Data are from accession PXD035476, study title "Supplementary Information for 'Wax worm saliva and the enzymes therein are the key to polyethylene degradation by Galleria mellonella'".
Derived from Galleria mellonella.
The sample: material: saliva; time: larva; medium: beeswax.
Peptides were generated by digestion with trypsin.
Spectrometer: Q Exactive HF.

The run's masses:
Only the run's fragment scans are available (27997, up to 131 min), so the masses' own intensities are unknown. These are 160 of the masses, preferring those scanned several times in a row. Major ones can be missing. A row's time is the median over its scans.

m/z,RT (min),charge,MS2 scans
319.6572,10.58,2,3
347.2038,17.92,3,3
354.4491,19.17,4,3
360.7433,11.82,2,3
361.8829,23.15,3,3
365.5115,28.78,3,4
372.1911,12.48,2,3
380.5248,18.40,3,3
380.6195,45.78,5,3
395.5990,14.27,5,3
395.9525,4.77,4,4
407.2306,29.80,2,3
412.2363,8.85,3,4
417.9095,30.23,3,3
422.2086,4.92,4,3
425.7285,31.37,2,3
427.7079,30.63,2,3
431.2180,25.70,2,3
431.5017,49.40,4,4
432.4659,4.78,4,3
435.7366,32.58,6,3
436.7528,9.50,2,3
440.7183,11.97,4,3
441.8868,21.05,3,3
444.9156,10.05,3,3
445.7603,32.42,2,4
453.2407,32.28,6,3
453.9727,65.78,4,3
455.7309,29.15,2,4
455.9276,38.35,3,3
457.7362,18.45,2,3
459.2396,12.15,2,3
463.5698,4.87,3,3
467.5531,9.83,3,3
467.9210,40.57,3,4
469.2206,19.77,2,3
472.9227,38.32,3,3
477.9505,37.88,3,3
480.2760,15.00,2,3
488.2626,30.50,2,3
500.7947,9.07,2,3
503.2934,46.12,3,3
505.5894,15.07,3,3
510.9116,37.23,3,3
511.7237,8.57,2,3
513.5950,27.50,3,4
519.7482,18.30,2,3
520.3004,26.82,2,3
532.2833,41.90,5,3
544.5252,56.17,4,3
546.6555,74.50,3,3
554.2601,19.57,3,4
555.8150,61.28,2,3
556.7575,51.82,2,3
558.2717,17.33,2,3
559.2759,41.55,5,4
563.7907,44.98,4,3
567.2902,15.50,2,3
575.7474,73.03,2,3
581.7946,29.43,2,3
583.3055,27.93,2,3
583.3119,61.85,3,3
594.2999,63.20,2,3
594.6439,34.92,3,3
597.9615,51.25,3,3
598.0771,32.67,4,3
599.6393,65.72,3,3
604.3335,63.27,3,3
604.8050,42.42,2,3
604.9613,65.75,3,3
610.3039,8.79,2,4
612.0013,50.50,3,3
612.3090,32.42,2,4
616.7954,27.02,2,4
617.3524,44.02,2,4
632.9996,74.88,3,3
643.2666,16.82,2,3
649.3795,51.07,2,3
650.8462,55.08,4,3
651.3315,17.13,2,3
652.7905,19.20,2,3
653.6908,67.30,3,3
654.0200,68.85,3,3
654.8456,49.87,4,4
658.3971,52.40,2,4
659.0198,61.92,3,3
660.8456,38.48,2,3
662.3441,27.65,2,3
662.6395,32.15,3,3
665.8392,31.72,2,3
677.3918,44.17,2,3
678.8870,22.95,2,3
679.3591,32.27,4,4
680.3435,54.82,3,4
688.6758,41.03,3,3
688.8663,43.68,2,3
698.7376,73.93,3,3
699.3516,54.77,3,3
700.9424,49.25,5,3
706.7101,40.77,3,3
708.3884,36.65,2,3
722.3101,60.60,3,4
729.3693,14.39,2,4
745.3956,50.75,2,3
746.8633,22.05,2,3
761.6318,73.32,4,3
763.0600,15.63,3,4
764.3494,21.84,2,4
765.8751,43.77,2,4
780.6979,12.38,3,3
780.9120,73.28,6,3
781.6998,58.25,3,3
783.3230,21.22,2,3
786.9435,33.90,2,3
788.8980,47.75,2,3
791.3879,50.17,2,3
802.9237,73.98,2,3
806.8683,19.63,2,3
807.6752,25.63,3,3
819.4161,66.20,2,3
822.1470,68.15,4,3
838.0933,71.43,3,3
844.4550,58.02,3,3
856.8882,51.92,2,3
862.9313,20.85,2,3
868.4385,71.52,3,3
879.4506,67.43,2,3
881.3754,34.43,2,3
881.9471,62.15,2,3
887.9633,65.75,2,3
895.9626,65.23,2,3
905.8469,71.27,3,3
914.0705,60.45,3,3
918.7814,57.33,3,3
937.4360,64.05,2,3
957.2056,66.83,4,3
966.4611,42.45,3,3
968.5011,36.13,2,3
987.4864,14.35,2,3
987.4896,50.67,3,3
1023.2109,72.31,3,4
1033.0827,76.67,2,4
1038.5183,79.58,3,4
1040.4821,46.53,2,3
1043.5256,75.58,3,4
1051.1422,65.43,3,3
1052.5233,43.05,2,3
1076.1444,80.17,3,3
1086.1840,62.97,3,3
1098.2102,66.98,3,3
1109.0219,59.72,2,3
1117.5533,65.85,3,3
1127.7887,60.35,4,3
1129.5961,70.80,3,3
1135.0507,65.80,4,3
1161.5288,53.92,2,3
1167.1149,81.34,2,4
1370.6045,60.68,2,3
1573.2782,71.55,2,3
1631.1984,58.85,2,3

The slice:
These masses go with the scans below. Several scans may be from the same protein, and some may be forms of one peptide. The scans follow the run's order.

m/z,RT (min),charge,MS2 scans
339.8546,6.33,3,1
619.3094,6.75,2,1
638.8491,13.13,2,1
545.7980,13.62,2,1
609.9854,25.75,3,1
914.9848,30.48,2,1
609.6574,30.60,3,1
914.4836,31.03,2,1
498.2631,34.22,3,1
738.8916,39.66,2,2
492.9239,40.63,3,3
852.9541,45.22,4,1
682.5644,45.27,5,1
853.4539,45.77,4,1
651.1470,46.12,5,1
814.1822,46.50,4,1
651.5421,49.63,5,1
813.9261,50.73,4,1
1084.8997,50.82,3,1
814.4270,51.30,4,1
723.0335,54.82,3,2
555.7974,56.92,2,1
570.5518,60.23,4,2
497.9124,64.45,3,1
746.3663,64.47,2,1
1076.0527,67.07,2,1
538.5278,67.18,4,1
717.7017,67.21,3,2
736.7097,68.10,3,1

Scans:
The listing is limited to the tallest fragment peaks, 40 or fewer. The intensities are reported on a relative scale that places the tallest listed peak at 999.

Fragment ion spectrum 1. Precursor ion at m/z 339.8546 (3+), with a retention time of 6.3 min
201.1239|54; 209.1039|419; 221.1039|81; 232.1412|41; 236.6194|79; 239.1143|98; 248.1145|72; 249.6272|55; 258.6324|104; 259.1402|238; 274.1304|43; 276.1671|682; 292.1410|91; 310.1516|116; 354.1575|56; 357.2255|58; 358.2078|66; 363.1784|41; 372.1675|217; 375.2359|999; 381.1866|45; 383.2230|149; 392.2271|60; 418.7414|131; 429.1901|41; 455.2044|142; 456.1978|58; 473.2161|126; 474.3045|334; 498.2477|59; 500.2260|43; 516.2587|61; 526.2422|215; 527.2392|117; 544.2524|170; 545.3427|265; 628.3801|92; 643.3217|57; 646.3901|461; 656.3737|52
Possible identities:
1. YAHTAVVTR - 99%
Peak annotations: y2 = 276.1671, y3 = 375.2359, y4 = 474.3045, y5 = 545.3427, y6 = 646.3901, y7(2+) = 392.2271, b3 = 372.1675, b4 = 473.2161, b5 = 544.2524, b6 = 643.3217, y2-NH3 = 259.1402, y3-H2O = 357.2255, y3-NH3 = 358.2078, y6-H2O = 628.3801, y7-H2O(2+) = 383.2230, y8-H2O(2+) = 418.7414, b3-H2O = 354.1575, b4-H2O = 455.2044, b5-H2O = 526.2422, a5 = 516.2587, internal VT = 201.1239, internal AH = 209.1039, internal HT-H2O = 221.1039, internal HT = 239.1143, internal AHT-H2O = 292.1410, internal AHT = 310.1516, internal AHTA = 381.1866

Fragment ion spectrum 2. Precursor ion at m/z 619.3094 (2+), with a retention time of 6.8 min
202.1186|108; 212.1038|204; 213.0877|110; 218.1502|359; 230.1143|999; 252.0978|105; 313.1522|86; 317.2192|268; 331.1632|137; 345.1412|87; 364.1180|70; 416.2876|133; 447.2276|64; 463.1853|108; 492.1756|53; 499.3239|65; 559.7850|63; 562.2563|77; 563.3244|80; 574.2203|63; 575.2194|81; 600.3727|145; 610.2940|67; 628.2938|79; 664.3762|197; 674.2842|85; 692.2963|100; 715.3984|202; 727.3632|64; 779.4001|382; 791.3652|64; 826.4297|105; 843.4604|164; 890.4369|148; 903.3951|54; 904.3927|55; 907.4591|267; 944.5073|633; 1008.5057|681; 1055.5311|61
Possible identities:
1. TQTQDTM[+15.9949]VVAK - 99%
Peak annotations: y2 = 218.1502, y3 = 317.2192, y4 = 416.2876, y5 = 563.3244, y6 = 664.3762, y7 = 779.4001, y8 = 907.4591, y9 = 1008.5057, b2 = 230.1143, b3 = 331.1632, y5-CH4SO = 499.3239, y6-CH4SO = 600.3727, y7-CH4SO = 715.3984, y8-CH4SO = 843.4604, y8-NH3 = 890.4369, y9-CH4SO = 944.5073, y10-H2O(2+) = 559.7850, b2-H2O = 212.1038, b2-NH3 = 213.0877, b3-H2O = 313.1522, b8-H2O = 903.3951, a2 = 202.1186, internal TQD = 345.1412, internal DTM[+15.9949] = 364.1180, internal TM[+15.9949]VV = 447.2276, internal DTM[+15.9949]V = 463.1853, internal QDTM[+15.9949] = 492.1756, b8-H2O iso1 = 904.3927

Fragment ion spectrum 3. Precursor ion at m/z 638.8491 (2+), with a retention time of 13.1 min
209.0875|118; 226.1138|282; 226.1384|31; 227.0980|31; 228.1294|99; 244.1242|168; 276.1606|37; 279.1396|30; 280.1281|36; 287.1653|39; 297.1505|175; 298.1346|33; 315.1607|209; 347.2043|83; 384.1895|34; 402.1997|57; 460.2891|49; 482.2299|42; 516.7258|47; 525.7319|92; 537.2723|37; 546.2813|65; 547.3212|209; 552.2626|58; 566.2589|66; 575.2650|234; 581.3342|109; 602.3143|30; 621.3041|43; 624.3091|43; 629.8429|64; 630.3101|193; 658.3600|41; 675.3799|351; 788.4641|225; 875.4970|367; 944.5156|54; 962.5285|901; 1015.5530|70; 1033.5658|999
Possible identities:
1. DKASSIQSIATR - 99%
Peak annotations: y3 = 347.2043, y4 = 460.2891, y5 = 547.3212, y6 = 675.3799, y7 = 788.4641, y8 = 875.4970, y9 = 962.5285, y10 = 1033.5658, y11(2+) = 581.3342, b4 = 402.1997, b6 = 602.3143, y6-NH3 = 658.3600, y9-H2O = 944.5156, y10-H2O = 1015.5530, b4-H2O = 384.1895, precursor-H2O(2+) = 629.8429

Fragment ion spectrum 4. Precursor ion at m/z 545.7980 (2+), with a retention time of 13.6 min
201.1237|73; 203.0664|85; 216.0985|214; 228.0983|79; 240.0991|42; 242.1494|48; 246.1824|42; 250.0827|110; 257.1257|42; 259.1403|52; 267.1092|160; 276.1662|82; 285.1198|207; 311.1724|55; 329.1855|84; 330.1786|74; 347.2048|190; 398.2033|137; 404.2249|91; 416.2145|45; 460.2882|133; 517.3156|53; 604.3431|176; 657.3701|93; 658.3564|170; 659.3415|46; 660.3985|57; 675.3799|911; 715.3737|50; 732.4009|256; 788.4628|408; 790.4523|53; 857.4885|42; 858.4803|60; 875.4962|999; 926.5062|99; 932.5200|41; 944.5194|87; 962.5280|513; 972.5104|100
Compared with scan 3, this peptide measures about 186.10 Da lighter. Shared peaks include that scan's y3, y4, y6, y7, y8 and y9. Moved by the same mass: that scan's b4 to 216.0985 (b2 here), b6 to 416.2145 (b4 here).
Possible identities:
1. [+57.0215]-ASSIQSIATR - 90%
Peak annotations: y2 = 276.1662, y3 = 347.2048, y4 = 460.2882, y6 = 675.3799, y7 = 788.4628, y8 = 875.4962, y9 = 962.5280, b2 = 216.0985, b4 = 416.2145, y2-NH3 = 259.1403, y3-NH3 = 330.1786, y6-H2O = 657.3701, y6-NH3 = 658.3564, y6-H2O(2+) = 329.1855, y8-H2O = 857.4885, y9-H2O = 944.5194, b3-H2O = 285.1198, b4-H2O = 398.2033, internal SI = 201.1237, internal IQ = 242.1494

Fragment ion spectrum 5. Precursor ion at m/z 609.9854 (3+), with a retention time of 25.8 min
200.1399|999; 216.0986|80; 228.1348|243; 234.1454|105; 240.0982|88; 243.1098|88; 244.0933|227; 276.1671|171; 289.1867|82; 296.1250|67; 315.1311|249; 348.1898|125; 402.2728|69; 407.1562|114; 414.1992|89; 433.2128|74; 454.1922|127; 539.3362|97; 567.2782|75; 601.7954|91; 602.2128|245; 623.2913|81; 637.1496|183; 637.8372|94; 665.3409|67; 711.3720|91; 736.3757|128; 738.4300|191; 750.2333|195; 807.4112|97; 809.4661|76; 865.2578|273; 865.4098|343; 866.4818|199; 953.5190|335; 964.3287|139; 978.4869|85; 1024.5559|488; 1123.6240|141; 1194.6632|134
Possible identities:
1. NIYN[+0.9840]QAVASGAGAAHIAAK - 75%
2. NIYNQ[+0.9840]AVASGAGAAHIAAK - 15%
Same sequence; the site is what is uncertain.
Peak annotations (best match): y3 = 289.1867, y4 = 402.2728, y5 = 539.3362, y8 = 738.4300, y9 = 809.4661, y10 = 866.4818, y11 = 953.5190, y12 = 1024.5559, y13 = 1123.6240, y14 = 1194.6632, b2 = 228.1348, a2 = 200.1399, internal ASG = 216.0986, internal N[+0.9840]Q = 244.0933, internal N[+0.9840]QA = 315.1311, internal YN[+0.9840]Q = 407.1562, internal N[+0.9840]QAV = 414.1992

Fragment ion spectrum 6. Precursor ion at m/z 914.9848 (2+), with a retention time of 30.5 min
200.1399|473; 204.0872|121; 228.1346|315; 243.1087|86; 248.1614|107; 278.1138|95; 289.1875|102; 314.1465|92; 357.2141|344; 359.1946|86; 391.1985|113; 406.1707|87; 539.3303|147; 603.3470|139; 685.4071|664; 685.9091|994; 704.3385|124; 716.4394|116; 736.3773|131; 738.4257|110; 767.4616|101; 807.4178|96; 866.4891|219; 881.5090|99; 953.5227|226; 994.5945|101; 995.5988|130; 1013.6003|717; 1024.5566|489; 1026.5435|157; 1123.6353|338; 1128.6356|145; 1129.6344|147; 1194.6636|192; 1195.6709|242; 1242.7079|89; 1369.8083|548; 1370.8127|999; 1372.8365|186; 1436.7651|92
Possible identities:
1. NIYNQAVASGAGAAHIAAK as its M+2 isotope - 99%
Peak annotations: y3 = 289.1875, y5 = 539.3303, y8 = 738.4257, y10 = 866.4891, y11 = 953.5227, y12 = 1024.5566, y13 = 1123.6353, y14 = 1194.6636, y16 = 1436.7651, b2 = 228.1346, b3 = 391.1985, b6 = 704.3385, a2 = 200.1399, internal NQA = 314.1465, internal YNQ = 406.1707, y14 iso1 = 1195.6709

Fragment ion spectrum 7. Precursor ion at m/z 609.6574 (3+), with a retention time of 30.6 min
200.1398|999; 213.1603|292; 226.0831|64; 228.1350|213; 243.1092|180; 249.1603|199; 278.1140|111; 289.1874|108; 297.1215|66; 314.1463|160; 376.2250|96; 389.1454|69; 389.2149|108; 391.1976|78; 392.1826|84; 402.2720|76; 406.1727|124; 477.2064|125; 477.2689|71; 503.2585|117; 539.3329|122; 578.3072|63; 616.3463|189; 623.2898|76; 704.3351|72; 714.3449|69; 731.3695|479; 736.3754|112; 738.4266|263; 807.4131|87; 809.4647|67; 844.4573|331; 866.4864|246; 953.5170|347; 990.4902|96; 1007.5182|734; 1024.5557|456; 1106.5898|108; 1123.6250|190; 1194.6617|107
Possible identities:
1. NIYNQAVASGAGAAHIAAK - 99%
Peak annotations: y3 = 289.1874, y4 = 402.2720, y5 = 539.3329, y8 = 738.4266, y9 = 809.4647, y10 = 866.4864, y11 = 953.5170, y12 = 1024.5557, y13 = 1123.6250, y14 = 1194.6617, b2 = 228.1350, b3 = 391.1976, b6 = 704.3351, y13-NH3 = 1106.5898, a2 = 200.1398, internal NQ = 243.1092, internal YN = 278.1140, internal NQA = 314.1463, internal YNQ = 406.1727
Looks chimeric with: IVYLDLNNQK (2+), giving b2 = 213.1603, b3 = 376.2250, y3 = 389.2149, y4 = 503.2585, y5 = 616.3463, y6 = 731.3695, y7 = 844.4573, y8 = 1007.5182

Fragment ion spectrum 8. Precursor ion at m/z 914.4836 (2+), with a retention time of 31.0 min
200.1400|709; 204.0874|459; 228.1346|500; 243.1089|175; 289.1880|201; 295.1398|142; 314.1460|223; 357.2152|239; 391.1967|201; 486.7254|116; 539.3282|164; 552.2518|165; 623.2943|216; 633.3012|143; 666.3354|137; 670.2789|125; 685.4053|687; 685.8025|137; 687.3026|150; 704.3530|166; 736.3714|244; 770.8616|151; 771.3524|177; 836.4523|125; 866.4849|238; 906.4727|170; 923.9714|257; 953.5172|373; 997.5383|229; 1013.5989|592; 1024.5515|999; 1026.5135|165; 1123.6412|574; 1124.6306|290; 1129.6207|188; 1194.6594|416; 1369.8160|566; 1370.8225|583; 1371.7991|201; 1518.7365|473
Possible identities:
1. NIYNQAVASGAGAAHIAAK as its M+1 isotope - 99%
Peak annotations: y3 = 289.1880, y5 = 539.3282, y10 = 866.4849, y11 = 953.5172, y12 = 1024.5515, y14 = 1194.6594, b2 = 228.1346, b3 = 391.1967, b5 = 633.3012, b6-NH3 = 687.3026, b15-H2O(2+) = 704.3530, a2 = 200.1400, internal NQ = 243.1089, internal NQA = 314.1460

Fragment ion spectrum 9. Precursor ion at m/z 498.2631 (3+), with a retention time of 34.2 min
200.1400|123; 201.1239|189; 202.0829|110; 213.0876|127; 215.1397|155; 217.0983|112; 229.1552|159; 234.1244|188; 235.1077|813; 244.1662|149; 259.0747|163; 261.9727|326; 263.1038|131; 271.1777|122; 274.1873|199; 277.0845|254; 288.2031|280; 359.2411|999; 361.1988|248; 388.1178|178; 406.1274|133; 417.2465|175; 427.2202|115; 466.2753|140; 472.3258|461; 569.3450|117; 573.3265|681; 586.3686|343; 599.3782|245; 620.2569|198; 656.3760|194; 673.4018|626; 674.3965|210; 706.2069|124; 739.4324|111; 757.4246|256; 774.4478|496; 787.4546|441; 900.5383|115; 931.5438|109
Possible identities:
1. LTEM[+15.9949]EVTSNIALR - 99%
Peak annotations: y2 = 288.2031, y3 = 359.2411, y4 = 472.3258, y5 = 586.3686, y6 = 673.4018, y7 = 774.4478, b2 = 215.1397, b5 = 620.2569, y2-NH3 = 271.1777, y5-NH3 = 569.3450, y6-NH3 = 656.3760, y7-NH3 = 757.4246, b4-CH4SO = 427.2202, internal VT = 201.1239, internal SN = 202.0829, internal EM[+15.9949]-H2O = 259.0747, internal EM[+15.9949] = 277.0845, internal EM[+15.9949]E-H2O = 388.1178, internal EM[+15.9949]E = 406.1274

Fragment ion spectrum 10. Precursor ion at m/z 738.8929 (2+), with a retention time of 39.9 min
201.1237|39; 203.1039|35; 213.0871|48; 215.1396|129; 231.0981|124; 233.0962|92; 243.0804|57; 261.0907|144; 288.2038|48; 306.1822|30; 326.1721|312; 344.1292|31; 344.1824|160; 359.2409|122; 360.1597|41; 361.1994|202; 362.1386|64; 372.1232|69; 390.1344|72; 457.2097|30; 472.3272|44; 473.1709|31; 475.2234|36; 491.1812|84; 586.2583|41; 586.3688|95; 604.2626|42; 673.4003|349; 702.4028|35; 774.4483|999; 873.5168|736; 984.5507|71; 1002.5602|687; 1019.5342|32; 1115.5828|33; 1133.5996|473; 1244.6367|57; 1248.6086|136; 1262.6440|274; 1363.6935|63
Against scan 9, this peptide measures about 16.00 Da lighter. Recurring here: scan 9's b2, y2, y3, y4, y5, y6 and y7. Moved by the same mass: that scan's b5 to 604.2626.
Possible identities:
1. LTEMEVTSNIALR - 99%
Peak annotations: y2 = 288.2038, y3 = 359.2409, y4 = 472.3272, y5 = 586.3688, y6 = 673.4003, y7 = 774.4483, y8 = 873.5168, y9 = 1002.5602, y10 = 1133.5996, y11 = 1262.6440, y12 = 1363.6935, b2 = 215.1396, b3 = 344.1824, b4 = 475.2234, b5 = 604.2626, y9-H2O = 984.5507, y10-H2O = 1115.5828, y11-H2O = 1244.6367, b3-H2O = 326.1721, b4-H2O = 457.2097, b5-H2O = 586.2583, internal VT = 201.1237, internal TE-CO = 203.1039, internal TE-H2O = 213.0871, internal TE = 231.0981, internal EM-CO = 233.0962, internal EM-H2O = 243.0804, internal EM = 261.0907, internal TEM-H2O = 344.1292, internal MEV = 360.1597, internal TEM = 362.1386, internal EME-H2O = 372.1232, internal EME = 390.1344, internal TEME = 491.1812

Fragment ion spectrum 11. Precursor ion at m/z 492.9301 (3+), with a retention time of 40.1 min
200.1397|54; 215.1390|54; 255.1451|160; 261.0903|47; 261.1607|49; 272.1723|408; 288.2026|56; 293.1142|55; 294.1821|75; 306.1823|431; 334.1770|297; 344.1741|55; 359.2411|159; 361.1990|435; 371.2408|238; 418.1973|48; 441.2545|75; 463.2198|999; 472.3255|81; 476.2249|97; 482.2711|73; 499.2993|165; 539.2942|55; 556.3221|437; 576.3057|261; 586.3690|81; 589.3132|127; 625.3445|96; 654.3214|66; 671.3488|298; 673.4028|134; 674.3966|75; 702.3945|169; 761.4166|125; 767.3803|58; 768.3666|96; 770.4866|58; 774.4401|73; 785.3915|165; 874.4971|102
The same neutral mass as scan 10, at another charge and at about the same time. The peaks in common include that scan's b2, y2, y3, y4, y5, y6 and y7.
Possible identities:
1. LTEMEVTSNIALR - 90%
Peak annotations: y2 = 288.2026, y3 = 359.2411, y4 = 472.3255, y5 = 586.3690, y6 = 673.4028, y7 = 774.4401, b2 = 215.1390

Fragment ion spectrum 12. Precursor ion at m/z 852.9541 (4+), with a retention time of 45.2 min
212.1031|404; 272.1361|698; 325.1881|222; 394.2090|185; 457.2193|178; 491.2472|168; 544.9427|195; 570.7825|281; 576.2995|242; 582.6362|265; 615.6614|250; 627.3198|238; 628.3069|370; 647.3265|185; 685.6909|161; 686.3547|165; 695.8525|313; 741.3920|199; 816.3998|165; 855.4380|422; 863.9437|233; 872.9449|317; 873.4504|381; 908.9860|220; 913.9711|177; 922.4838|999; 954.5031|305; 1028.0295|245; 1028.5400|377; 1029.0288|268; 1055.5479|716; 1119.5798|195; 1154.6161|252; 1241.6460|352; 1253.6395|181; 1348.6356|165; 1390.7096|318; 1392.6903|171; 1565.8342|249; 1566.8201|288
Possible identities:
1. RN[+0.9840]GVYNHAINLHPGSLVPNLSVTVNIHESQK - 90%
Peak annotations: y4 = 491.2472, y5 = 628.3069, y6 = 741.3920, y7 = 855.4380, y8 = 954.5031, y9 = 1055.5479, y10 = 1154.6161, y11 = 1241.6460, y14 = 1565.8342, b2 = 272.1361, b8(2+) = 457.2193, b10(2+) = 570.7825, b11 = 1253.6395, b11(2+) = 627.3198, b12 = 1390.7096, b12(2+) = 695.8525, b15(2+) = 816.3998, b16(2+) = 872.9449, b17(2+) = 922.4838, b19(2+) = 1028.0295, b19(3+) = 685.6909, b16-H2O(2+) = 863.9437, b17-NH3(2+) = 913.9711, b21-NH3(2+) = 1119.5798, internal PN = 212.1031, internal PNL = 325.1881, b16(2+) iso1 = 873.4504, b19(2+) iso1 = 1028.5400

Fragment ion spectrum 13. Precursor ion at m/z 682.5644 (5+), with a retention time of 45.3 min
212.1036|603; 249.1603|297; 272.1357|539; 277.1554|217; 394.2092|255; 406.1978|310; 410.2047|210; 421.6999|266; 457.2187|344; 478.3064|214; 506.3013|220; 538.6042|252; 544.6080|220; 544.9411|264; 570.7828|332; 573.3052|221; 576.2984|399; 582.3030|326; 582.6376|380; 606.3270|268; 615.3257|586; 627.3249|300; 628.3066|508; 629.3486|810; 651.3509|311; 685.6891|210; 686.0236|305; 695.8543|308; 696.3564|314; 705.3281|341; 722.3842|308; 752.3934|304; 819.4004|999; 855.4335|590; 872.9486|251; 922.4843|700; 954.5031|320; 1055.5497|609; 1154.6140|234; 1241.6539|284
Same neutral mass as scan 12, at another charge and at about the same time. Recurring here: scan 12's b17(2+), b19(3+), y5, y7, y8, y9, y10 and y11.
Possible identities:
1. RN[+0.9840]GVYNHAINLHPGSLVPNLSVTVNIHESQK - 85%
2. RNGVYN[+0.9840]HAINLHPGSLVPNLSVTVNIHESQK - 10%
Same sequence; the site is what is uncertain.
Peak annotations (best match): y5 = 628.3066, y7 = 855.4335, y8 = 954.5031, y9 = 1055.5497, y10 = 1154.6140, y11 = 1241.6539, b2 = 272.1357, b6 = 705.3281, b7(2+) = 421.6999, b8(2+) = 457.2187, b10(2+) = 570.7828, b11(2+) = 627.3249, b12(2+) = 695.8543, b15(3+) = 544.6080, b16(2+) = 872.9486, b16(3+) = 582.3030, b17(2+) = 922.4843, b17(3+) = 615.3257, b19(3+) = 685.6891, b21(3+) = 752.3934, internal PN = 212.1036, b15(3+) iso1 = 544.9411, b16(3+) iso1 = 582.6376, b19(3+) iso1 = 686.0236, b12(2+) iso1 = 696.3564

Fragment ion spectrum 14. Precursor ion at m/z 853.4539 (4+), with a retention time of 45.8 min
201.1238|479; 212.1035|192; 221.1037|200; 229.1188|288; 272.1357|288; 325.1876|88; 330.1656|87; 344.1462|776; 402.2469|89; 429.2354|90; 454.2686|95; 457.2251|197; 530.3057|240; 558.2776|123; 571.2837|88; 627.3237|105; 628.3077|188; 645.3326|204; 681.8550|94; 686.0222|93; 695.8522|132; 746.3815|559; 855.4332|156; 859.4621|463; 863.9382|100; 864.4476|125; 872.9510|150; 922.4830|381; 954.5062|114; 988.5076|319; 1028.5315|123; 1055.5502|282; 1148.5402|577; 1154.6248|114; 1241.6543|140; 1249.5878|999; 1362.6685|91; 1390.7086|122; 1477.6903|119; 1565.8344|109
Possible identities:
1. RN[+0.9840]GVYNHAINLHPGSLVPNLSVTVNIHESQK as its M+2 isotope - 85%
Peak annotations: y5 = 628.3077, y7 = 855.4332, y8 = 954.5062, y9 = 1055.5502, y10 = 1154.6248, y11 = 1241.6543, y14 = 1565.8344, b2 = 272.1357, b8(2+) = 457.2251, b11(2+) = 627.3237, b12 = 1390.7086, b12(2+) = 695.8522, b16(2+) = 872.9510, b17(2+) = 922.4830, b16-H2O(2+) = 863.9382, b16-NH3(2+) = 864.4476, internal PNL = 325.1876, internal PGSLV = 454.2686

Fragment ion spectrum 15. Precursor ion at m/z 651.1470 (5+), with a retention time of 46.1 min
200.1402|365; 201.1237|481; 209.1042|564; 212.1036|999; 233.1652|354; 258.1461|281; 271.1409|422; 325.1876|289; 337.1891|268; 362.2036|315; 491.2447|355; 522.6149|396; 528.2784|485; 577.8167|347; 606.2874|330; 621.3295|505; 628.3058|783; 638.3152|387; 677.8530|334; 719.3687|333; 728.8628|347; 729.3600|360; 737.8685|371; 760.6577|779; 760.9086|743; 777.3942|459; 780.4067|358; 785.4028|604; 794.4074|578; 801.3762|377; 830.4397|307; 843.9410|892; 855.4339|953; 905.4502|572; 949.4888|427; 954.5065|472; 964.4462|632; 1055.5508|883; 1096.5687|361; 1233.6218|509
Against scan 13, this peptide measures about 157.09 Da lighter. The peaks in common include scan 13's y5, y7, y8 and y9. Moved by the same mass, divided by the ion's charge: that scan's b16(2+) to 794.4074 (b15(2+) here), b17(2+) to 843.9410 (b16(2+) here).
Possible identities:
1. NGVYNHAINLHPGSLVPNLSVTVNIHESQK - 99%
Peak annotations: y3 = 362.2036, y4 = 491.2447, y5 = 628.3058, y7 = 855.4339, y8 = 954.5065, y9 = 1055.5508, y9(2+) = 528.2784, y10(2+) = 577.8167, y11(2+) = 621.3295, y14(3+) = 522.6149, b3 = 271.1409, b11 = 1233.6218, b14(2+) = 737.8685, b15(2+) = 794.4074, b16(2+) = 843.9410, b18(2+) = 949.4888, y2-NH3 = 258.1461, b14-H2O(2+) = 728.8628, b15-H2O(2+) = 785.4028, internal SL = 201.1237, internal HA = 209.1042, internal PN = 212.1036, internal PNL = 325.1876, b14-H2O(2+) iso1 = 729.3600

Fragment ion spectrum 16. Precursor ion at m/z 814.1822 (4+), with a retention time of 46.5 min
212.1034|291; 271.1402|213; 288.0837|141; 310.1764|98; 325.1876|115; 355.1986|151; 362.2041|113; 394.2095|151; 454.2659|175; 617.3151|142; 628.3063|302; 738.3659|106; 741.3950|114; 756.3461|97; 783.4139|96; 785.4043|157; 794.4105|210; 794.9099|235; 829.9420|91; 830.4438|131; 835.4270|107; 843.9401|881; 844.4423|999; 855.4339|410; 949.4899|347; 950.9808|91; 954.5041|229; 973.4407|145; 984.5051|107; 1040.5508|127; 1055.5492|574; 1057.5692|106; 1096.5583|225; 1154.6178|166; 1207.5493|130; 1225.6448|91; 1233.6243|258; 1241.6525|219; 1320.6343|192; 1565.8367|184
Possible identities:
1. NGVYNHAINLHPGSLVPNLSVTVNIHESQK as its M+2 isotope - 99%
Peak annotations: y3 = 362.2041, y5 = 628.3063, y6 = 741.3950, y7 = 855.4339, y8 = 954.5041, y9 = 1055.5492, y10 = 1154.6178, y11 = 1241.6525, y14 = 1565.8367, y14(2+) = 783.4139, b3 = 271.1402, b7 = 756.3461, b10 = 1096.5583, b11 = 1233.6243, b11(2+) = 617.3151, b15(2+) = 794.4105, b16(2+) = 843.9401, b18(2+) = 949.4899, b15-H2O(2+) = 785.4043, b16-NH3(2+) = 835.4270, b20-H2O(2+) = 1040.5508, internal PN = 212.1034, internal PNL = 325.1876, internal PGSL = 355.1986, internal PGSLV = 454.2659, b15(2+) iso1 = 794.9099, b16(2+) iso1 = 844.4423

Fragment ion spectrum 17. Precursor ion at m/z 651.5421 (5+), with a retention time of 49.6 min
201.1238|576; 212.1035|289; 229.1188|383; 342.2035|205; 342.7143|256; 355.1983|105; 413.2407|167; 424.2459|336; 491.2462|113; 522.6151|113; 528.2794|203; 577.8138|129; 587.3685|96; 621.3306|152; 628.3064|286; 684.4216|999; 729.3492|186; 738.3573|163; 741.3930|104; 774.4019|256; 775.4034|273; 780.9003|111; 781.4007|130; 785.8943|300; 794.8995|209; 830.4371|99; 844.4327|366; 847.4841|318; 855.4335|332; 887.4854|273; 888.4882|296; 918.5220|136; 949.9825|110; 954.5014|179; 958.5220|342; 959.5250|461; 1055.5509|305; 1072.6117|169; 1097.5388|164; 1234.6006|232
Possible identities:
1. N[+0.9840]GVYNHAINLHPGSLVPNLSVTVNIHESQK as its M+1 isotope - 85%
Peak annotations: y4 = 491.2462, y5 = 628.3064, y6 = 741.3930, y7 = 855.4335, y8 = 954.5014, y9 = 1055.5509, y9(2+) = 528.2794, y10(2+) = 577.8138, y11(2+) = 621.3306, y14(3+) = 522.6151, b10 = 1097.5388, b11 = 1234.6006, b14(2+) = 738.3573, b15(2+) = 794.8995, b16(2+) = 844.4327, b18(2+) = 949.9825, b14-H2O(2+) = 729.3492, b15-H2O(2+) = 785.8943, internal PGSL = 355.1983

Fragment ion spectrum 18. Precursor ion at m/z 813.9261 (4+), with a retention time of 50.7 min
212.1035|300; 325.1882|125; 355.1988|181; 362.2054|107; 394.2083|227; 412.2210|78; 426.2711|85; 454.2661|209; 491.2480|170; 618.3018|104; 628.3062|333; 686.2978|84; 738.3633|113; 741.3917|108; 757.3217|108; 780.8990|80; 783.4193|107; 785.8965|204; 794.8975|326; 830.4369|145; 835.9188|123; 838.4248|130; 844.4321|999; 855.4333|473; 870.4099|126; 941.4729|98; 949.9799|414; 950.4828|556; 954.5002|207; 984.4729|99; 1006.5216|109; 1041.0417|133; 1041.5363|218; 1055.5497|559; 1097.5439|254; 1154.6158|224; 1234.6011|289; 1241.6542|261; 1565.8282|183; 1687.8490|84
Against scan 15, this peptide measures about 0.98 Da heavier. Shared peaks include that scan's y3, y4, y5, y7, y8 and y9. Moved by the same mass, divided by the ion's charge: that scan's b11 to 1234.6011, b14(2+) to 738.3633, b15(2+) to 794.8975, b16(2+) to 844.4321, b18(2+) to 949.9799.
Possible identities:
1. N[+0.9840]GVYNHAINLHPGSLVPNLSVTVNIHESQK - 85%
2. NGVYN[+0.9840]HAINLHPGSLVPNLSVTVNIHESQK - 10%
Same sequence; the site is what is uncertain.
Peak annotations (best match): y3 = 362.2054, y4 = 491.2480, y5 = 628.3062, y6 = 741.3917, y7 = 855.4333, y8 = 954.5002, y9 = 1055.5497, y10 = 1154.6158, y11 = 1241.6542, y14 = 1565.8282, y14(2+) = 783.4193, b6 = 686.2978, b7 = 757.3217, b8 = 870.4099, b10 = 1097.5439, b11 = 1234.6011, b14(2+) = 738.3633, b15(2+) = 794.8975, b16 = 1687.8490, b16(2+) = 844.4321, b18(2+) = 949.9799, b19(2+) = 1006.5216, b15-H2O(2+) = 785.8965, b16-NH3(2+) = 835.9188, b18-NH3(2+) = 941.4729, b20-H2O(2+) = 1041.0417, b20-NH3(2+) = 1041.5363, internal PN = 212.1035, internal PNL = 325.1882, internal PGSL = 355.1988, internal PNLS = 412.2210, internal PGSLV = 454.2661, b18(2+) iso1 = 950.4828

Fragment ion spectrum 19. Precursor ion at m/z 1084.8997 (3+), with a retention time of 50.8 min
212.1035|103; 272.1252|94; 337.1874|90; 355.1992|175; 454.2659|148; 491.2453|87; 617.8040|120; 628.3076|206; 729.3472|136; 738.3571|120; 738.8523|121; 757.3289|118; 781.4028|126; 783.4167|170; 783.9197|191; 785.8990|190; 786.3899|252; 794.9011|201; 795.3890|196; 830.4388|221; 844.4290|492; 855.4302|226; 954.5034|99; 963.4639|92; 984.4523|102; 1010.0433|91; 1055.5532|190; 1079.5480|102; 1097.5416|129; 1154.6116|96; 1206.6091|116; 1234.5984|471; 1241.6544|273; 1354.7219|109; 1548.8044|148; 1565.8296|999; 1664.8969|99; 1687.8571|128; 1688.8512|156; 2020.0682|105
The same neutral mass as scan 18, at another charge and at about the same time. The peaks in common include that scan's y5, y7, y8, y9, y10, y11, y14 and y14(2+).
Possible identities:
1. N[+0.9840]GVYNHAINLHPGSLVPNLSVTVNIHESQK - 90%
Peak annotations: y4 = 491.2453, y5 = 628.3076, y7 = 855.4302, y8 = 954.5034, y9 = 1055.5532, y10 = 1154.6116, y11 = 1241.6544, y12 = 1354.7219, y14 = 1565.8296, y14(2+) = 783.4167, y15 = 1664.8969, y19(2+) = 1010.0433, b3 = 272.1252, b7 = 757.3289, b9 = 984.4523, b10 = 1097.5416, b11 = 1234.5984, b11(2+) = 617.8040, b14(2+) = 738.3571, b15(2+) = 794.9011, b16 = 1687.8571, b16(2+) = 844.4290, y14-NH3 = 1548.8044, b14-H2O(2+) = 729.3472, b15-H2O(2+) = 785.8990, b15-NH3(2+) = 786.3899, a11 = 1206.6091, internal PN = 212.1035, internal PGSL = 355.1992, internal PGSLV = 454.2659, b14(2+) iso1 = 738.8523, y14(2+) iso1 = 783.9197, b16 iso1 = 1688.8512

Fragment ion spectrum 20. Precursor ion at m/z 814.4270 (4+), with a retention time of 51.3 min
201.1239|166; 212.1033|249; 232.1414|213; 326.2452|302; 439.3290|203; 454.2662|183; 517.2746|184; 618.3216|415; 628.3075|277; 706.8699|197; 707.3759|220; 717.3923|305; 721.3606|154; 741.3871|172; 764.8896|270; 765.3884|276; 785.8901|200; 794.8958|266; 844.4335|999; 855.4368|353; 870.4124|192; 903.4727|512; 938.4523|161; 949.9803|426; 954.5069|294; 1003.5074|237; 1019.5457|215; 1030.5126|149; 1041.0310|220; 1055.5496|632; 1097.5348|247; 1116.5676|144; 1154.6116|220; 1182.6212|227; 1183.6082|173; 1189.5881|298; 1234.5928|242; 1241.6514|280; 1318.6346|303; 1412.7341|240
Possible identities:
1. N[+0.9840]GVYNHAINLHPGSLVPNLSVTVNIHESQK as its M+2 isotope - 75%
2. NGVYN[+0.9840]HAINLHPGSLVPNLSVTVNIHESQK as its M+2 isotope - 15%
Peak annotations (best match): y5 = 628.3075, y6 = 741.3871, y7 = 855.4368, y8 = 954.5069, y9 = 1055.5496, y10 = 1154.6116, y11 = 1241.6514, b8 = 870.4124, b10 = 1097.5348, b11 = 1234.5928, b15(2+) = 794.8958, b16(2+) = 844.4335, b18(2+) = 949.9803, y22-NH3(2+) = 1183.6082, b15-H2O(2+) = 785.8901, b20-H2O(2+) = 1041.0310, internal SL = 201.1239, internal PN = 212.1033, internal PGSLV = 454.2662

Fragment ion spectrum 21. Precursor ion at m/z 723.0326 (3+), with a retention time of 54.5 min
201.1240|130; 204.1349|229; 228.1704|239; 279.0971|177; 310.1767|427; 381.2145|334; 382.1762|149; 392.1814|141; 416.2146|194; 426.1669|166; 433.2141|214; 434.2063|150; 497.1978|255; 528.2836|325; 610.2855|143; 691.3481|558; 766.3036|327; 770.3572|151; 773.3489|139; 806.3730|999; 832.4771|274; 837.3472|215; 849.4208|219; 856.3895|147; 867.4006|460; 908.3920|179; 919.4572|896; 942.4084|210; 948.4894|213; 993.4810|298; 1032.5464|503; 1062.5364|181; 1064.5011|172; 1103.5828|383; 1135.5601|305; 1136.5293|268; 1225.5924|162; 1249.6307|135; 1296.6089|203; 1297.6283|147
Possible identities:
1. VKPTAYGM[+15.9949]EAALIDYFAYK - 99%
Peak annotations: y2 = 310.1767, y3 = 381.2145, y4 = 528.2836, y5 = 691.3481, y6 = 806.3730, y7 = 919.4572, y8 = 1032.5464, y9 = 1103.5828, b2 = 228.1704, b9 = 993.4810, b10 = 1064.5011, b11 = 1135.5601, internal DY = 279.0971, internal YFA = 382.1762, internal IDY = 392.1814, internal DYF = 426.1669

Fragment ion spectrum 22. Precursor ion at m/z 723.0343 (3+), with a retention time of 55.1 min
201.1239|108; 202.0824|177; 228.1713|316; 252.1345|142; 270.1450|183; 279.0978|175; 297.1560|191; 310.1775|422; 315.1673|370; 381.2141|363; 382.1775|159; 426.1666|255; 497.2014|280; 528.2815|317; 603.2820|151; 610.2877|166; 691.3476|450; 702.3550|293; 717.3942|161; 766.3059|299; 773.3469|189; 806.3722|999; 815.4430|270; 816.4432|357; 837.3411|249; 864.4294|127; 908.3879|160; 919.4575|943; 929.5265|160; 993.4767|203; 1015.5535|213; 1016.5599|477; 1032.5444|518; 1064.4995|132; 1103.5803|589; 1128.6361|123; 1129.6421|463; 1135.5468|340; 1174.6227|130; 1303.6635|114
The same precursor as scan 21. Shared peaks include that scan's y2, y3, y4, y5, y6, y7, y8 and y9.
Possible identities:
1. VKPTAYGM[+15.9949]EAALIDYFAYK - 99%
Peak annotations: y2 = 310.1775, y3 = 381.2141, y4 = 528.2815, y5 = 691.3476, y6 = 806.3722, y7 = 919.4575, y8 = 1032.5444, y9 = 1103.5803, y10 = 1174.6227, y11 = 1303.6635, b2 = 228.1713, b7 = 717.3942, b8 = 864.4294, b9 = 993.4767, b11 = 1135.5468, internal PTA-H2O = 252.1345, internal PTA = 270.1450, internal DY = 279.0978, internal YFA = 382.1775, internal DYF = 426.1666, internal DYFA = 497.2014
Looks chimeric with: NSILSLLVENQGR (2+), giving b2 = 202.0824, b3 = 315.1673, y5 = 603.2820, y6 = 702.3550, y7 = 815.4430, y9 = 1015.5535, y10 = 1128.6361

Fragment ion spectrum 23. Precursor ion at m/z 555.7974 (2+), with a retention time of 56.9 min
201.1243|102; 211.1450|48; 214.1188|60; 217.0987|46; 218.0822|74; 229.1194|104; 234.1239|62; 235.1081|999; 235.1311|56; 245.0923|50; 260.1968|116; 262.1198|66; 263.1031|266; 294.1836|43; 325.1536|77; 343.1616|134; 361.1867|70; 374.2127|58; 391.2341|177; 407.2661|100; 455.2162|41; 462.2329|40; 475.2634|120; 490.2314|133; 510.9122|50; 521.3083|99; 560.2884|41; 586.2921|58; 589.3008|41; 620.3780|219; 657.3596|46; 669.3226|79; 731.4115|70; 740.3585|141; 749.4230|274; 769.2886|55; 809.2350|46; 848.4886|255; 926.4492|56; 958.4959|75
Possible identities:
1. DFVEVNFLK - 99%
Peak annotations: y2 = 260.1968, y3 = 407.2661, y4 = 521.3083, y5 = 620.3780, y6 = 749.4230, y7 = 848.4886, b2 = 263.1031, y6-H2O = 731.4115, b2-H2O = 245.0923, a2 = 235.1081, internal VE-CO = 201.1243, internal VN = 214.1188, internal VE = 229.1194, internal NF-CO = 234.1239, internal NF = 262.1198, internal EVN-H2O = 325.1536, internal EVN = 343.1616, internal VNF = 361.1867, internal EVNF = 490.2314

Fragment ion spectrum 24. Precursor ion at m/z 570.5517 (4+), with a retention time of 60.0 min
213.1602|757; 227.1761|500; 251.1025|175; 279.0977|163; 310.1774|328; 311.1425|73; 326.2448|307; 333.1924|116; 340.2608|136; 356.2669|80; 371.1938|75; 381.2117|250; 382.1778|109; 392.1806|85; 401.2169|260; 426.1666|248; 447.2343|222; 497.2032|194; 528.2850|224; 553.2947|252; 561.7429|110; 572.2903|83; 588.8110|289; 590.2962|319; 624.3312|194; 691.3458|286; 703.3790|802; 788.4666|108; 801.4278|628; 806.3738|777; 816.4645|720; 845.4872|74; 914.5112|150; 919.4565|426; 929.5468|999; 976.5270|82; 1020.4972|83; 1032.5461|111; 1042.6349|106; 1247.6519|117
Against scan 22, the neutral mass is about 112.10 Da heavier. Recurring here: scan 22's y2, y3, y4, y5, y6, y7 and y8. Shifted by that mass: scan 22's b8 to 976.5270 (b9 here), b11 to 1247.6519 (b12 here).
Possible identities:
1. KVKPTAYGMEAALIDYFAYK - 99%
Peak annotations: y2 = 310.1774, y3 = 381.2117, y4 = 528.2850, y5 = 691.3458, y6 = 806.3738, y7 = 919.4565, y8 = 1032.5461, b3 = 356.2669, b7 = 788.4666, b8 = 845.4872, b9 = 976.5270, b10(2+) = 553.2947, b11(2+) = 588.8110, b12 = 1247.6519, b12(2+) = 624.3312, internal YFA = 382.1778, internal IDY = 392.1806, internal DYF = 426.1666, internal DYFA = 497.2032

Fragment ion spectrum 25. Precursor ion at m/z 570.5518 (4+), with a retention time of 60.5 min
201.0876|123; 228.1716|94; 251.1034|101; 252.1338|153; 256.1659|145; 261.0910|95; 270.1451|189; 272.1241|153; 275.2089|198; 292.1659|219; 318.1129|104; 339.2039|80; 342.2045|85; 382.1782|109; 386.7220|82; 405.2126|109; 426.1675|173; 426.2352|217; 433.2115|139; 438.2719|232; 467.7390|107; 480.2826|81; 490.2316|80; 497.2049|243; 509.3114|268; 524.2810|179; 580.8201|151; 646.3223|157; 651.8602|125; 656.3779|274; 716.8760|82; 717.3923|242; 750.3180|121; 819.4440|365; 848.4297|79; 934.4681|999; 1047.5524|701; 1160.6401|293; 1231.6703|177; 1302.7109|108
Possible identities:
1. VKPTAYGMEAALIDYFAYKK - 99%
Peak annotations: y2 = 275.2089, y3 = 438.2719, y4 = 509.3114, y5 = 656.3779, y6 = 819.4440, y7 = 934.4681, y7(2+) = 467.7390, y8 = 1047.5524, y8(2+) = 524.2810, y9 = 1160.6401, y9(2+) = 580.8201, y10 = 1231.6703, y11 = 1302.7109, y11(2+) = 651.8602, b2 = 228.1716, b7 = 717.3923, b8 = 848.4297, b5-NH3 = 480.2826, internal EA = 201.0876, internal PTA-H2O = 252.1338, internal AAL = 256.1659, internal ME = 261.0910, internal PTA = 270.1451, internal EAA = 272.1241, internal YK = 292.1659, internal GME = 318.1129, internal LID = 342.2045, internal YFA = 382.1782, internal DYF = 426.1675, internal PTAY = 433.2115, internal PTAYG = 490.2316, internal DYFA = 497.2049

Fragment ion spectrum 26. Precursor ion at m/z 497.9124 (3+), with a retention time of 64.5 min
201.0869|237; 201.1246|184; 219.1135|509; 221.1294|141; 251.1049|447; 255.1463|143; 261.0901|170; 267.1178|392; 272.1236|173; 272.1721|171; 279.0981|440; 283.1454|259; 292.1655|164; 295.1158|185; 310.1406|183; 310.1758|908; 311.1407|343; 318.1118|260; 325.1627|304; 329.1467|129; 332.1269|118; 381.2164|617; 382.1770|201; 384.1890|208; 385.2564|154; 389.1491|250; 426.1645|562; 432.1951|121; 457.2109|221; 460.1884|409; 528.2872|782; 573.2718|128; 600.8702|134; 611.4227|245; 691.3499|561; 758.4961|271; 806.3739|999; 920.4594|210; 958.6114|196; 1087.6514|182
Compared with scan 24, this peptide measures about 787.46 Da lighter. Shared peaks include scan 24's y2, y3, y4, y5 and y6. Shifted by that mass: scan 24's b12 to 460.1884 (b5 here).
Possible identities:
1. GMEAALIDYFAYK - 99%
Peak annotations: y2 = 310.1758, y3 = 381.2164, y4 = 528.2872, y5 = 691.3499, y6 = 806.3739, b3 = 318.1118, b4 = 389.1491, b5 = 460.1884, b6 = 573.2718, y2-H2O = 292.1655, a5 = 432.1951, internal EAA = 272.1236, internal MEA = 332.1269, internal YFA = 382.1770, internal DYF = 426.1645

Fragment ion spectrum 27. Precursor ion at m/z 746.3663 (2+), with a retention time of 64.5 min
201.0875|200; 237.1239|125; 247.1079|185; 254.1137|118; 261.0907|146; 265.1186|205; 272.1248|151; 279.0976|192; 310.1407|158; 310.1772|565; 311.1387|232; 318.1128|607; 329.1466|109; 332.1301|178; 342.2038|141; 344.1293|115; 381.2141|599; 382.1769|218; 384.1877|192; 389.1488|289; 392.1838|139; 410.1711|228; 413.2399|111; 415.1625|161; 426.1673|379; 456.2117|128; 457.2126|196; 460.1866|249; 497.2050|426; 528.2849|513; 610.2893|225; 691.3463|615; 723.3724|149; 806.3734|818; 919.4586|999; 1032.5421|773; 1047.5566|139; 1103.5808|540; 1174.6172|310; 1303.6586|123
Same neutral mass as scan 26, at another charge and at about the same time. The peaks in common include scan 26's b3, b4, b5, y2, y3, y4, y5 and y6.
Possible identities:
1. GMEAALIDYFAYK - 99%
Peak annotations: y2 = 310.1772, y3 = 381.2141, y4 = 528.2849, y5 = 691.3463, y6 = 806.3734, y7 = 919.4586, y8 = 1032.5421, y9 = 1103.5808, y10 = 1174.6172, y11 = 1303.6586, b3 = 318.1128, b4 = 389.1488, b5 = 460.1866, internal EA = 201.0875, internal EAA-H2O = 254.1137, internal ME = 261.0907, internal EAA = 272.1248, internal DY = 279.0976, internal YF = 311.1387, internal MEA = 332.1301, internal LID = 342.2038, internal YFA = 382.1769, internal IDY = 392.1838, internal ALID = 413.2399, internal DYF = 426.1673, internal DYFA = 497.2050

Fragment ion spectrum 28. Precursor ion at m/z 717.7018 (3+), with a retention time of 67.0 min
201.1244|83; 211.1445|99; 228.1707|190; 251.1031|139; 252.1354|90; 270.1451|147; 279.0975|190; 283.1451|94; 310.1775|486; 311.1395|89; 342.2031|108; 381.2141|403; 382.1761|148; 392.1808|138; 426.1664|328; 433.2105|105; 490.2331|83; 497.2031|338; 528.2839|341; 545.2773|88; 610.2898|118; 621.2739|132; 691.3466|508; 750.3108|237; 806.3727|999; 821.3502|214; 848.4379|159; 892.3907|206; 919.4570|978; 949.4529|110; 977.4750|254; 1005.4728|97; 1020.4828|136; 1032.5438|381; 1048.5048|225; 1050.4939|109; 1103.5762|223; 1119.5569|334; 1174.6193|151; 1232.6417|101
Compared with scan 21, the neutral mass is about 15.99 Da lighter. Shared peaks include that scan's y2, y3, y4, y5, y6, y7, y8 and y9. Moved by the same mass: that scan's b9 to 977.4750, b10 to 1048.5048, b11 to 1119.5569.
Possible identities:
1. VKPTAYGMEAALIDYFAYK - 99%
Peak annotations: y2 = 310.1775, y3 = 381.2141, y4 = 528.2839, y5 = 691.3466, y6 = 806.3727, y7 = 919.4570, y8 = 1032.5438, y9 = 1103.5762, y10 = 1174.6193, b2 = 228.1707, b8 = 848.4379, b9 = 977.4750, b10 = 1048.5048, b11 = 1119.5569, b12 = 1232.6417, b2-NH3 = 211.1445, internal DY-CO = 251.1031, internal PTA-H2O = 252.1354, internal PTA = 270.1451, internal DY = 279.0975, internal YF-CO = 283.1451, internal YF = 311.1395, internal LID = 342.2031, internal YFA = 382.1761, internal IDY = 392.1808, internal DYF = 426.1664, internal PTAY = 433.2105, internal PTAYG = 490.2331, internal DYFA = 497.2031, internal PTAYGM = 621.2739

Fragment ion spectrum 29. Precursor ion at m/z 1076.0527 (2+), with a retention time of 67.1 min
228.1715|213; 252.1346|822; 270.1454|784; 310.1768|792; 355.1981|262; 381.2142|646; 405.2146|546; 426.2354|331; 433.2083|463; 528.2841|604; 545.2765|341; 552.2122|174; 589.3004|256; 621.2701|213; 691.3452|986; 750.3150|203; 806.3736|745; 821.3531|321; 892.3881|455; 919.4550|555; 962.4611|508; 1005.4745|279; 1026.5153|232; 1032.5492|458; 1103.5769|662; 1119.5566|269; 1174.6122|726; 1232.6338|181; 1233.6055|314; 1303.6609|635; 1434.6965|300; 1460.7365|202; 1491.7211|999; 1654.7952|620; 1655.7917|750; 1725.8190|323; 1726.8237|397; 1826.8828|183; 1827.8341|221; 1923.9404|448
The same neutral mass as scan 28, at another charge and at about the same time. Shared peaks include that scan's y3, y4, y5, y6, y7, y8, y9 and y10.
Possible identities:
1. VKPTAYGMEAALIDYFAYK - 99%
Peak annotations: y2 = 310.1768, y3 = 381.2142, y4 = 528.2841, y5 = 691.3452, y6 = 806.3736, y7 = 919.4550, y8 = 1032.5492, y9 = 1103.5769, y10 = 1174.6122, y11 = 1303.6609, y12 = 1434.6965, y13 = 1491.7211, y14 = 1654.7952, y15 = 1725.8190, y16 = 1826.8828, y17 = 1923.9404, y17(2+) = 962.4611, y18(2+) = 1026.5153, b2 = 228.1715, b11 = 1119.5566, b12 = 1232.6338, b14 = 1460.7365, internal PTA-H2O = 252.1346, internal PTA = 270.1454, internal PTAY = 433.2083, internal PTAYGM = 621.2701, y14 iso1 = 1655.7917, y15 iso1 = 1726.8237

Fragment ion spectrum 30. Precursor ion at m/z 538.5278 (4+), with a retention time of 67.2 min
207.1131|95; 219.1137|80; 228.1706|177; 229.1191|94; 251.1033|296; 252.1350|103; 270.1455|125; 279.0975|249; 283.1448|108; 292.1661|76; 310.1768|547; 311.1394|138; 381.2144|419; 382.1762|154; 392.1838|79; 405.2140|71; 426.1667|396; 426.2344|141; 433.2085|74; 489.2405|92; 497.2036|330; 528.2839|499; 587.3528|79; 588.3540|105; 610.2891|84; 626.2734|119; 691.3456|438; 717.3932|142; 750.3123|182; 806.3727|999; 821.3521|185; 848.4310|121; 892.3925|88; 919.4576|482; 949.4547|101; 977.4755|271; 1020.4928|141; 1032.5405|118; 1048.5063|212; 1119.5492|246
Same neutral mass as scan 28, in a different charge state and at about the same time. Shared peaks include that scan's b11, y2, y3, y4, y5, y6, y7 and y8.
Possible identities:
1. VKPTAYGMEAALIDYFAYK - 99%
Peak annotations: y2 = 310.1768, y3 = 381.2144, y4 = 528.2839, y5 = 691.3456, y6 = 806.3727, y7 = 919.4576, y8 = 1032.5405, b2 = 228.1706, b7 = 717.3932, b8 = 848.4310, b9 = 977.4755, b9(2+) = 489.2405, b10 = 1048.5063, b11 = 1119.5492, y2-H2O = 292.1661, internal FA = 219.1137, internal ID = 229.1191, internal DY-CO = 251.1033, internal PTA-H2O = 252.1350, internal PTA = 270.1455, internal DY = 279.0975, internal YF-CO = 283.1448, internal YF = 311.1394, internal YFA = 382.1762, internal IDY = 392.1838, internal DYF = 426.1667, internal PTAY = 433.2085, internal DYFA = 497.2036

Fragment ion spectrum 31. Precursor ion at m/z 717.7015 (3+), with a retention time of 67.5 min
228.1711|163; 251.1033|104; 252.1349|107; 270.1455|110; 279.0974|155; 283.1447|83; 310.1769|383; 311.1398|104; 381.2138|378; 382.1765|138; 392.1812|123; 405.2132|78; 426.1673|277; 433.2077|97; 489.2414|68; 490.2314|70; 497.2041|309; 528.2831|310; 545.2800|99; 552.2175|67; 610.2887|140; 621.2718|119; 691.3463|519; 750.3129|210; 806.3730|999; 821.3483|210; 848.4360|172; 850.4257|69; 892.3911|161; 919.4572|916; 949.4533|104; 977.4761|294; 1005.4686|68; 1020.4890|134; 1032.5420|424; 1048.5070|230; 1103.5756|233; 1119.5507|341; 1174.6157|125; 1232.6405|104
The same neutral mass as scan 30, at another charge and at about the same time. Recurring here: scan 30's b11, y2, y3, y4, y5, y6, y7 and y8.
Possible identities:
1. VKPTAYGMEAALIDYFAYK - 99%
Peak annotations: y2 = 310.1769, y3 = 381.2138, y4 = 528.2831, y5 = 691.3463, y6 = 806.3730, y7 = 919.4572, y8 = 1032.5420, y9 = 1103.5756, y10 = 1174.6157, b2 = 228.1711, b8 = 848.4360, b9 = 977.4761, b9(2+) = 489.2414, b10 = 1048.5070, b11 = 1119.5507, b12 = 1232.6405, internal DY-CO = 251.1033, internal PTA-H2O = 252.1349, internal PTA = 270.1455, internal DY = 279.0974, internal YF-CO = 283.1447, internal YF = 311.1398, internal YFA = 382.1765, internal IDY = 392.1812, internal DYF = 426.1673, internal PTAY = 433.2077, internal PTAYG = 490.2314, internal DYFA = 497.2041, internal PTAYGM = 621.2718

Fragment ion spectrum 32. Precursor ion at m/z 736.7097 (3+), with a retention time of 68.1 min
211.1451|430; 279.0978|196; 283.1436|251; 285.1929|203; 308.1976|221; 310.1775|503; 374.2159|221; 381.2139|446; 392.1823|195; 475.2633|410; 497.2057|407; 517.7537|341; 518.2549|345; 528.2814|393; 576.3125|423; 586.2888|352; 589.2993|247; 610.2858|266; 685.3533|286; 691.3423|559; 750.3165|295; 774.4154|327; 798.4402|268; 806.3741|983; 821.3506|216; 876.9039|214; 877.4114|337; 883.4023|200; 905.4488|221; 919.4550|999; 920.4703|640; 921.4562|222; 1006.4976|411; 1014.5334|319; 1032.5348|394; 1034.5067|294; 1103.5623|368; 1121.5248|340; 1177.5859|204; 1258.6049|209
Compared with scan 29, this peptide measures about 57.02 Da heavier. The peaks in common include scan 29's y2, y3, y4, y5, y6, y7, y8 and y9. Moved by the same mass: that scan's b2 to 285.1929.
Possible identities:
1. VK[+57.0215]PTAYGMEAALIDYFAYK - 60%
2. [+57.0215]-VKPTAYGMEAALIDYFAYK - 10%
Same sequence; the site is what is uncertain.
Peak annotations (best match): y2 = 310.1775, y3 = 381.2139, y4 = 528.2814, y5 = 691.3423, y6 = 806.3741, y7 = 919.4550, y8 = 1032.5348, y9 = 1103.5623, b2 = 285.1929, b7 = 774.4154, b8 = 905.4488, b9 = 1034.5067, b9(2+) = 517.7537, y8-H2O = 1014.5334, a9 = 1006.4976, internal DY = 279.0978, internal IDY = 392.1823, internal DYFA = 497.2057, b9(2+) iso1 = 518.2549

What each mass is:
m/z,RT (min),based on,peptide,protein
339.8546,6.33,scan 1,YAHTAVVTR,Inter-alpha-trypsin inhibitor heavy chain H4-like isoform X1 (A0A6J3CFW0)
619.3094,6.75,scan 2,TQTQDTM[+15.9949]VVAK,Inter-alpha-trypsin inhibitor heavy chain H4-like isoform X1 (A0A6J3CFW0)
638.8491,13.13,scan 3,DKASSIQSIATR,Uncharacterized protein LOC128202462 (A0ABM3N5V9)
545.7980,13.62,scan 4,[+57.0215]-ASSIQSIATR,Uncharacterized protein LOC128202462 (A0ABM3N5V9)
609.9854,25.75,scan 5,NIYN[+0.9840]QAVASGAGAAHIAAK (site uncertain),Inter-alpha-trypsin inhibitor heavy chain H4-like isoform X1 (A0A6J3CFW0)
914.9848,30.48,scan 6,NIYNQAVASGAGAAHIAAK as its M+2 isotope,Inter-alpha-trypsin inhibitor heavy chain H4-like isoform X1 (A0A6J3CFW0)
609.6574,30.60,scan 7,NIYNQAVASGAGAAHIAAK,Inter-alpha-trypsin inhibitor heavy chain H4-like isoform X1 (A0A6J3CFW0)
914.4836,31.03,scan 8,NIYNQAVASGAGAAHIAAK as its M+1 isotope,Inter-alpha-trypsin inhibitor heavy chain H4-like isoform X1 (A0A6J3CFW0)
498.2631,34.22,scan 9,LTEM[+15.9949]EVTSNIALR,Inter-alpha-trypsin inhibitor heavy chain H4-like isoform X1 (A0A6J3CFW0)
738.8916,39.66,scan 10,LTEMEVTSNIALR,Inter-alpha-trypsin inhibitor heavy chain H4-like isoform X1 (A0A6J3CFW0)
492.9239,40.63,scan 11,LTEMEVTSNIALR,Inter-alpha-trypsin inhibitor heavy chain H4-like isoform X1 (A0A6J3CFW0)
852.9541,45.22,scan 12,RN[+0.9840]GVYNHAINLHPGSLVPNLSVTVNIHESQK,Inter-alpha-trypsin inhibitor heavy chain H4-like isoform X1 (A0A6J3CFW0)
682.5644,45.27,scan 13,RN[+0.9840]GVYNHAINLHPGSLVPNLSVTVNIHESQK (site uncertain),Inter-alpha-trypsin inhibitor heavy chain H4-like isoform X1 (A0A6J3CFW0)
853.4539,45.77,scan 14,RN[+0.9840]GVYNHAINLHPGSLVPNLSVTVNIHESQK as its M+2 isotope,Inter-alpha-trypsin inhibitor heavy chain H4-like isoform X1 (A0A6J3CFW0)
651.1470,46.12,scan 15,NGVYNHAINLHPGSLVPNLSVTVNIHESQK,Inter-alpha-trypsin inhibitor heavy chain H4-like isoform X1 (A0A6J3CFW0)
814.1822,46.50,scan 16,NGVYNHAINLHPGSLVPNLSVTVNIHESQK as its M+2 isotope,Inter-alpha-trypsin inhibitor heavy chain H4-like isoform X1 (A0A6J3CFW0)
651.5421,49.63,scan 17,N[+0.9840]GVYNHAINLHPGSLVPNLSVTVNIHESQK as its M+1 isotope,Inter-alpha-trypsin inhibitor heavy chain H4-like isoform X1 (A0A6J3CFW0)
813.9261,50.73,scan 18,N[+0.9840]GVYNHAINLHPGSLVPNLSVTVNIHESQK (site uncertain),Inter-alpha-trypsin inhibitor heavy chain H4-like isoform X1 (A0A6J3CFW0)
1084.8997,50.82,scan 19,N[+0.9840]GVYNHAINLHPGSLVPNLSVTVNIHESQK,Inter-alpha-trypsin inhibitor heavy chain H4-like isoform X1 (A0A6J3CFW0)
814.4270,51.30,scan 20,N[+0.9840]GVYNHAINLHPGSLVPNLSVTVNIHESQK as its M+2 isotope (uncertain),Inter-alpha-trypsin inhibitor heavy chain H4-like isoform X1 (A0A6J3CFW0)
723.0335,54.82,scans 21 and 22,VKPTAYGM[+15.9949]EAALIDYFAYK,Uncharacterized protein LOC128202462 (A0ABM3N5V9)
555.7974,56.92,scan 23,DFVEVNFLK,Uncharacterized protein LOC128202462 (A0ABM3N5V9)
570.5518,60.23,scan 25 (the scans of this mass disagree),VKPTAYGMEAALIDYFAYKK,Uncharacterized protein LOC128202462 (A0ABM3N5V9)
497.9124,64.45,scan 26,GMEAALIDYFAYK,Uncharacterized protein LOC128202462 (A0ABM3N5V9)
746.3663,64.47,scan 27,GMEAALIDYFAYK,Uncharacterized protein LOC128202462 (A0ABM3N5V9)
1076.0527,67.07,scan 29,VKPTAYGMEAALIDYFAYK,Uncharacterized protein LOC128202462 (A0ABM3N5V9)
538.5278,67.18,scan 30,VKPTAYGMEAALIDYFAYK,Uncharacterized protein LOC128202462 (A0ABM3N5V9)
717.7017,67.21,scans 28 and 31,VKPTAYGMEAALIDYFAYK,Uncharacterized protein LOC128202462 (A0ABM3N5V9)
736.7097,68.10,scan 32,VK[+57.0215]PTAYGMEAALIDYFAYK (uncertain),"Uncharacterized protein LOC128202462 (A0ABM3N5V9), if the peptide is right"

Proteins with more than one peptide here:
- Scans 1, 2, 5, 6, 7, 8, 9, 10, 11, 12, 13, 14, 15, 16, 17, 18, 19 and 20: 6 peptides of Inter-alpha-trypsin inhibitor heavy chain H4-like isoform X1 (LOC113522488, A0A6J3CFW0). These scans cover residues 26-36, 64-85, 132-150 and 182-212 of its 995 residues.
- Scans 3, 4, 21, 22, 23, 24, 25, 26, 27, 28, 29, 30 and 31: 7 peptides of Uncharacterized protein LOC128202462 (LOC128202462, A0ABM3N5V9). These scans cover residues 274-294 and 311-331 of its 338 residues. Scan 32 may belong here too.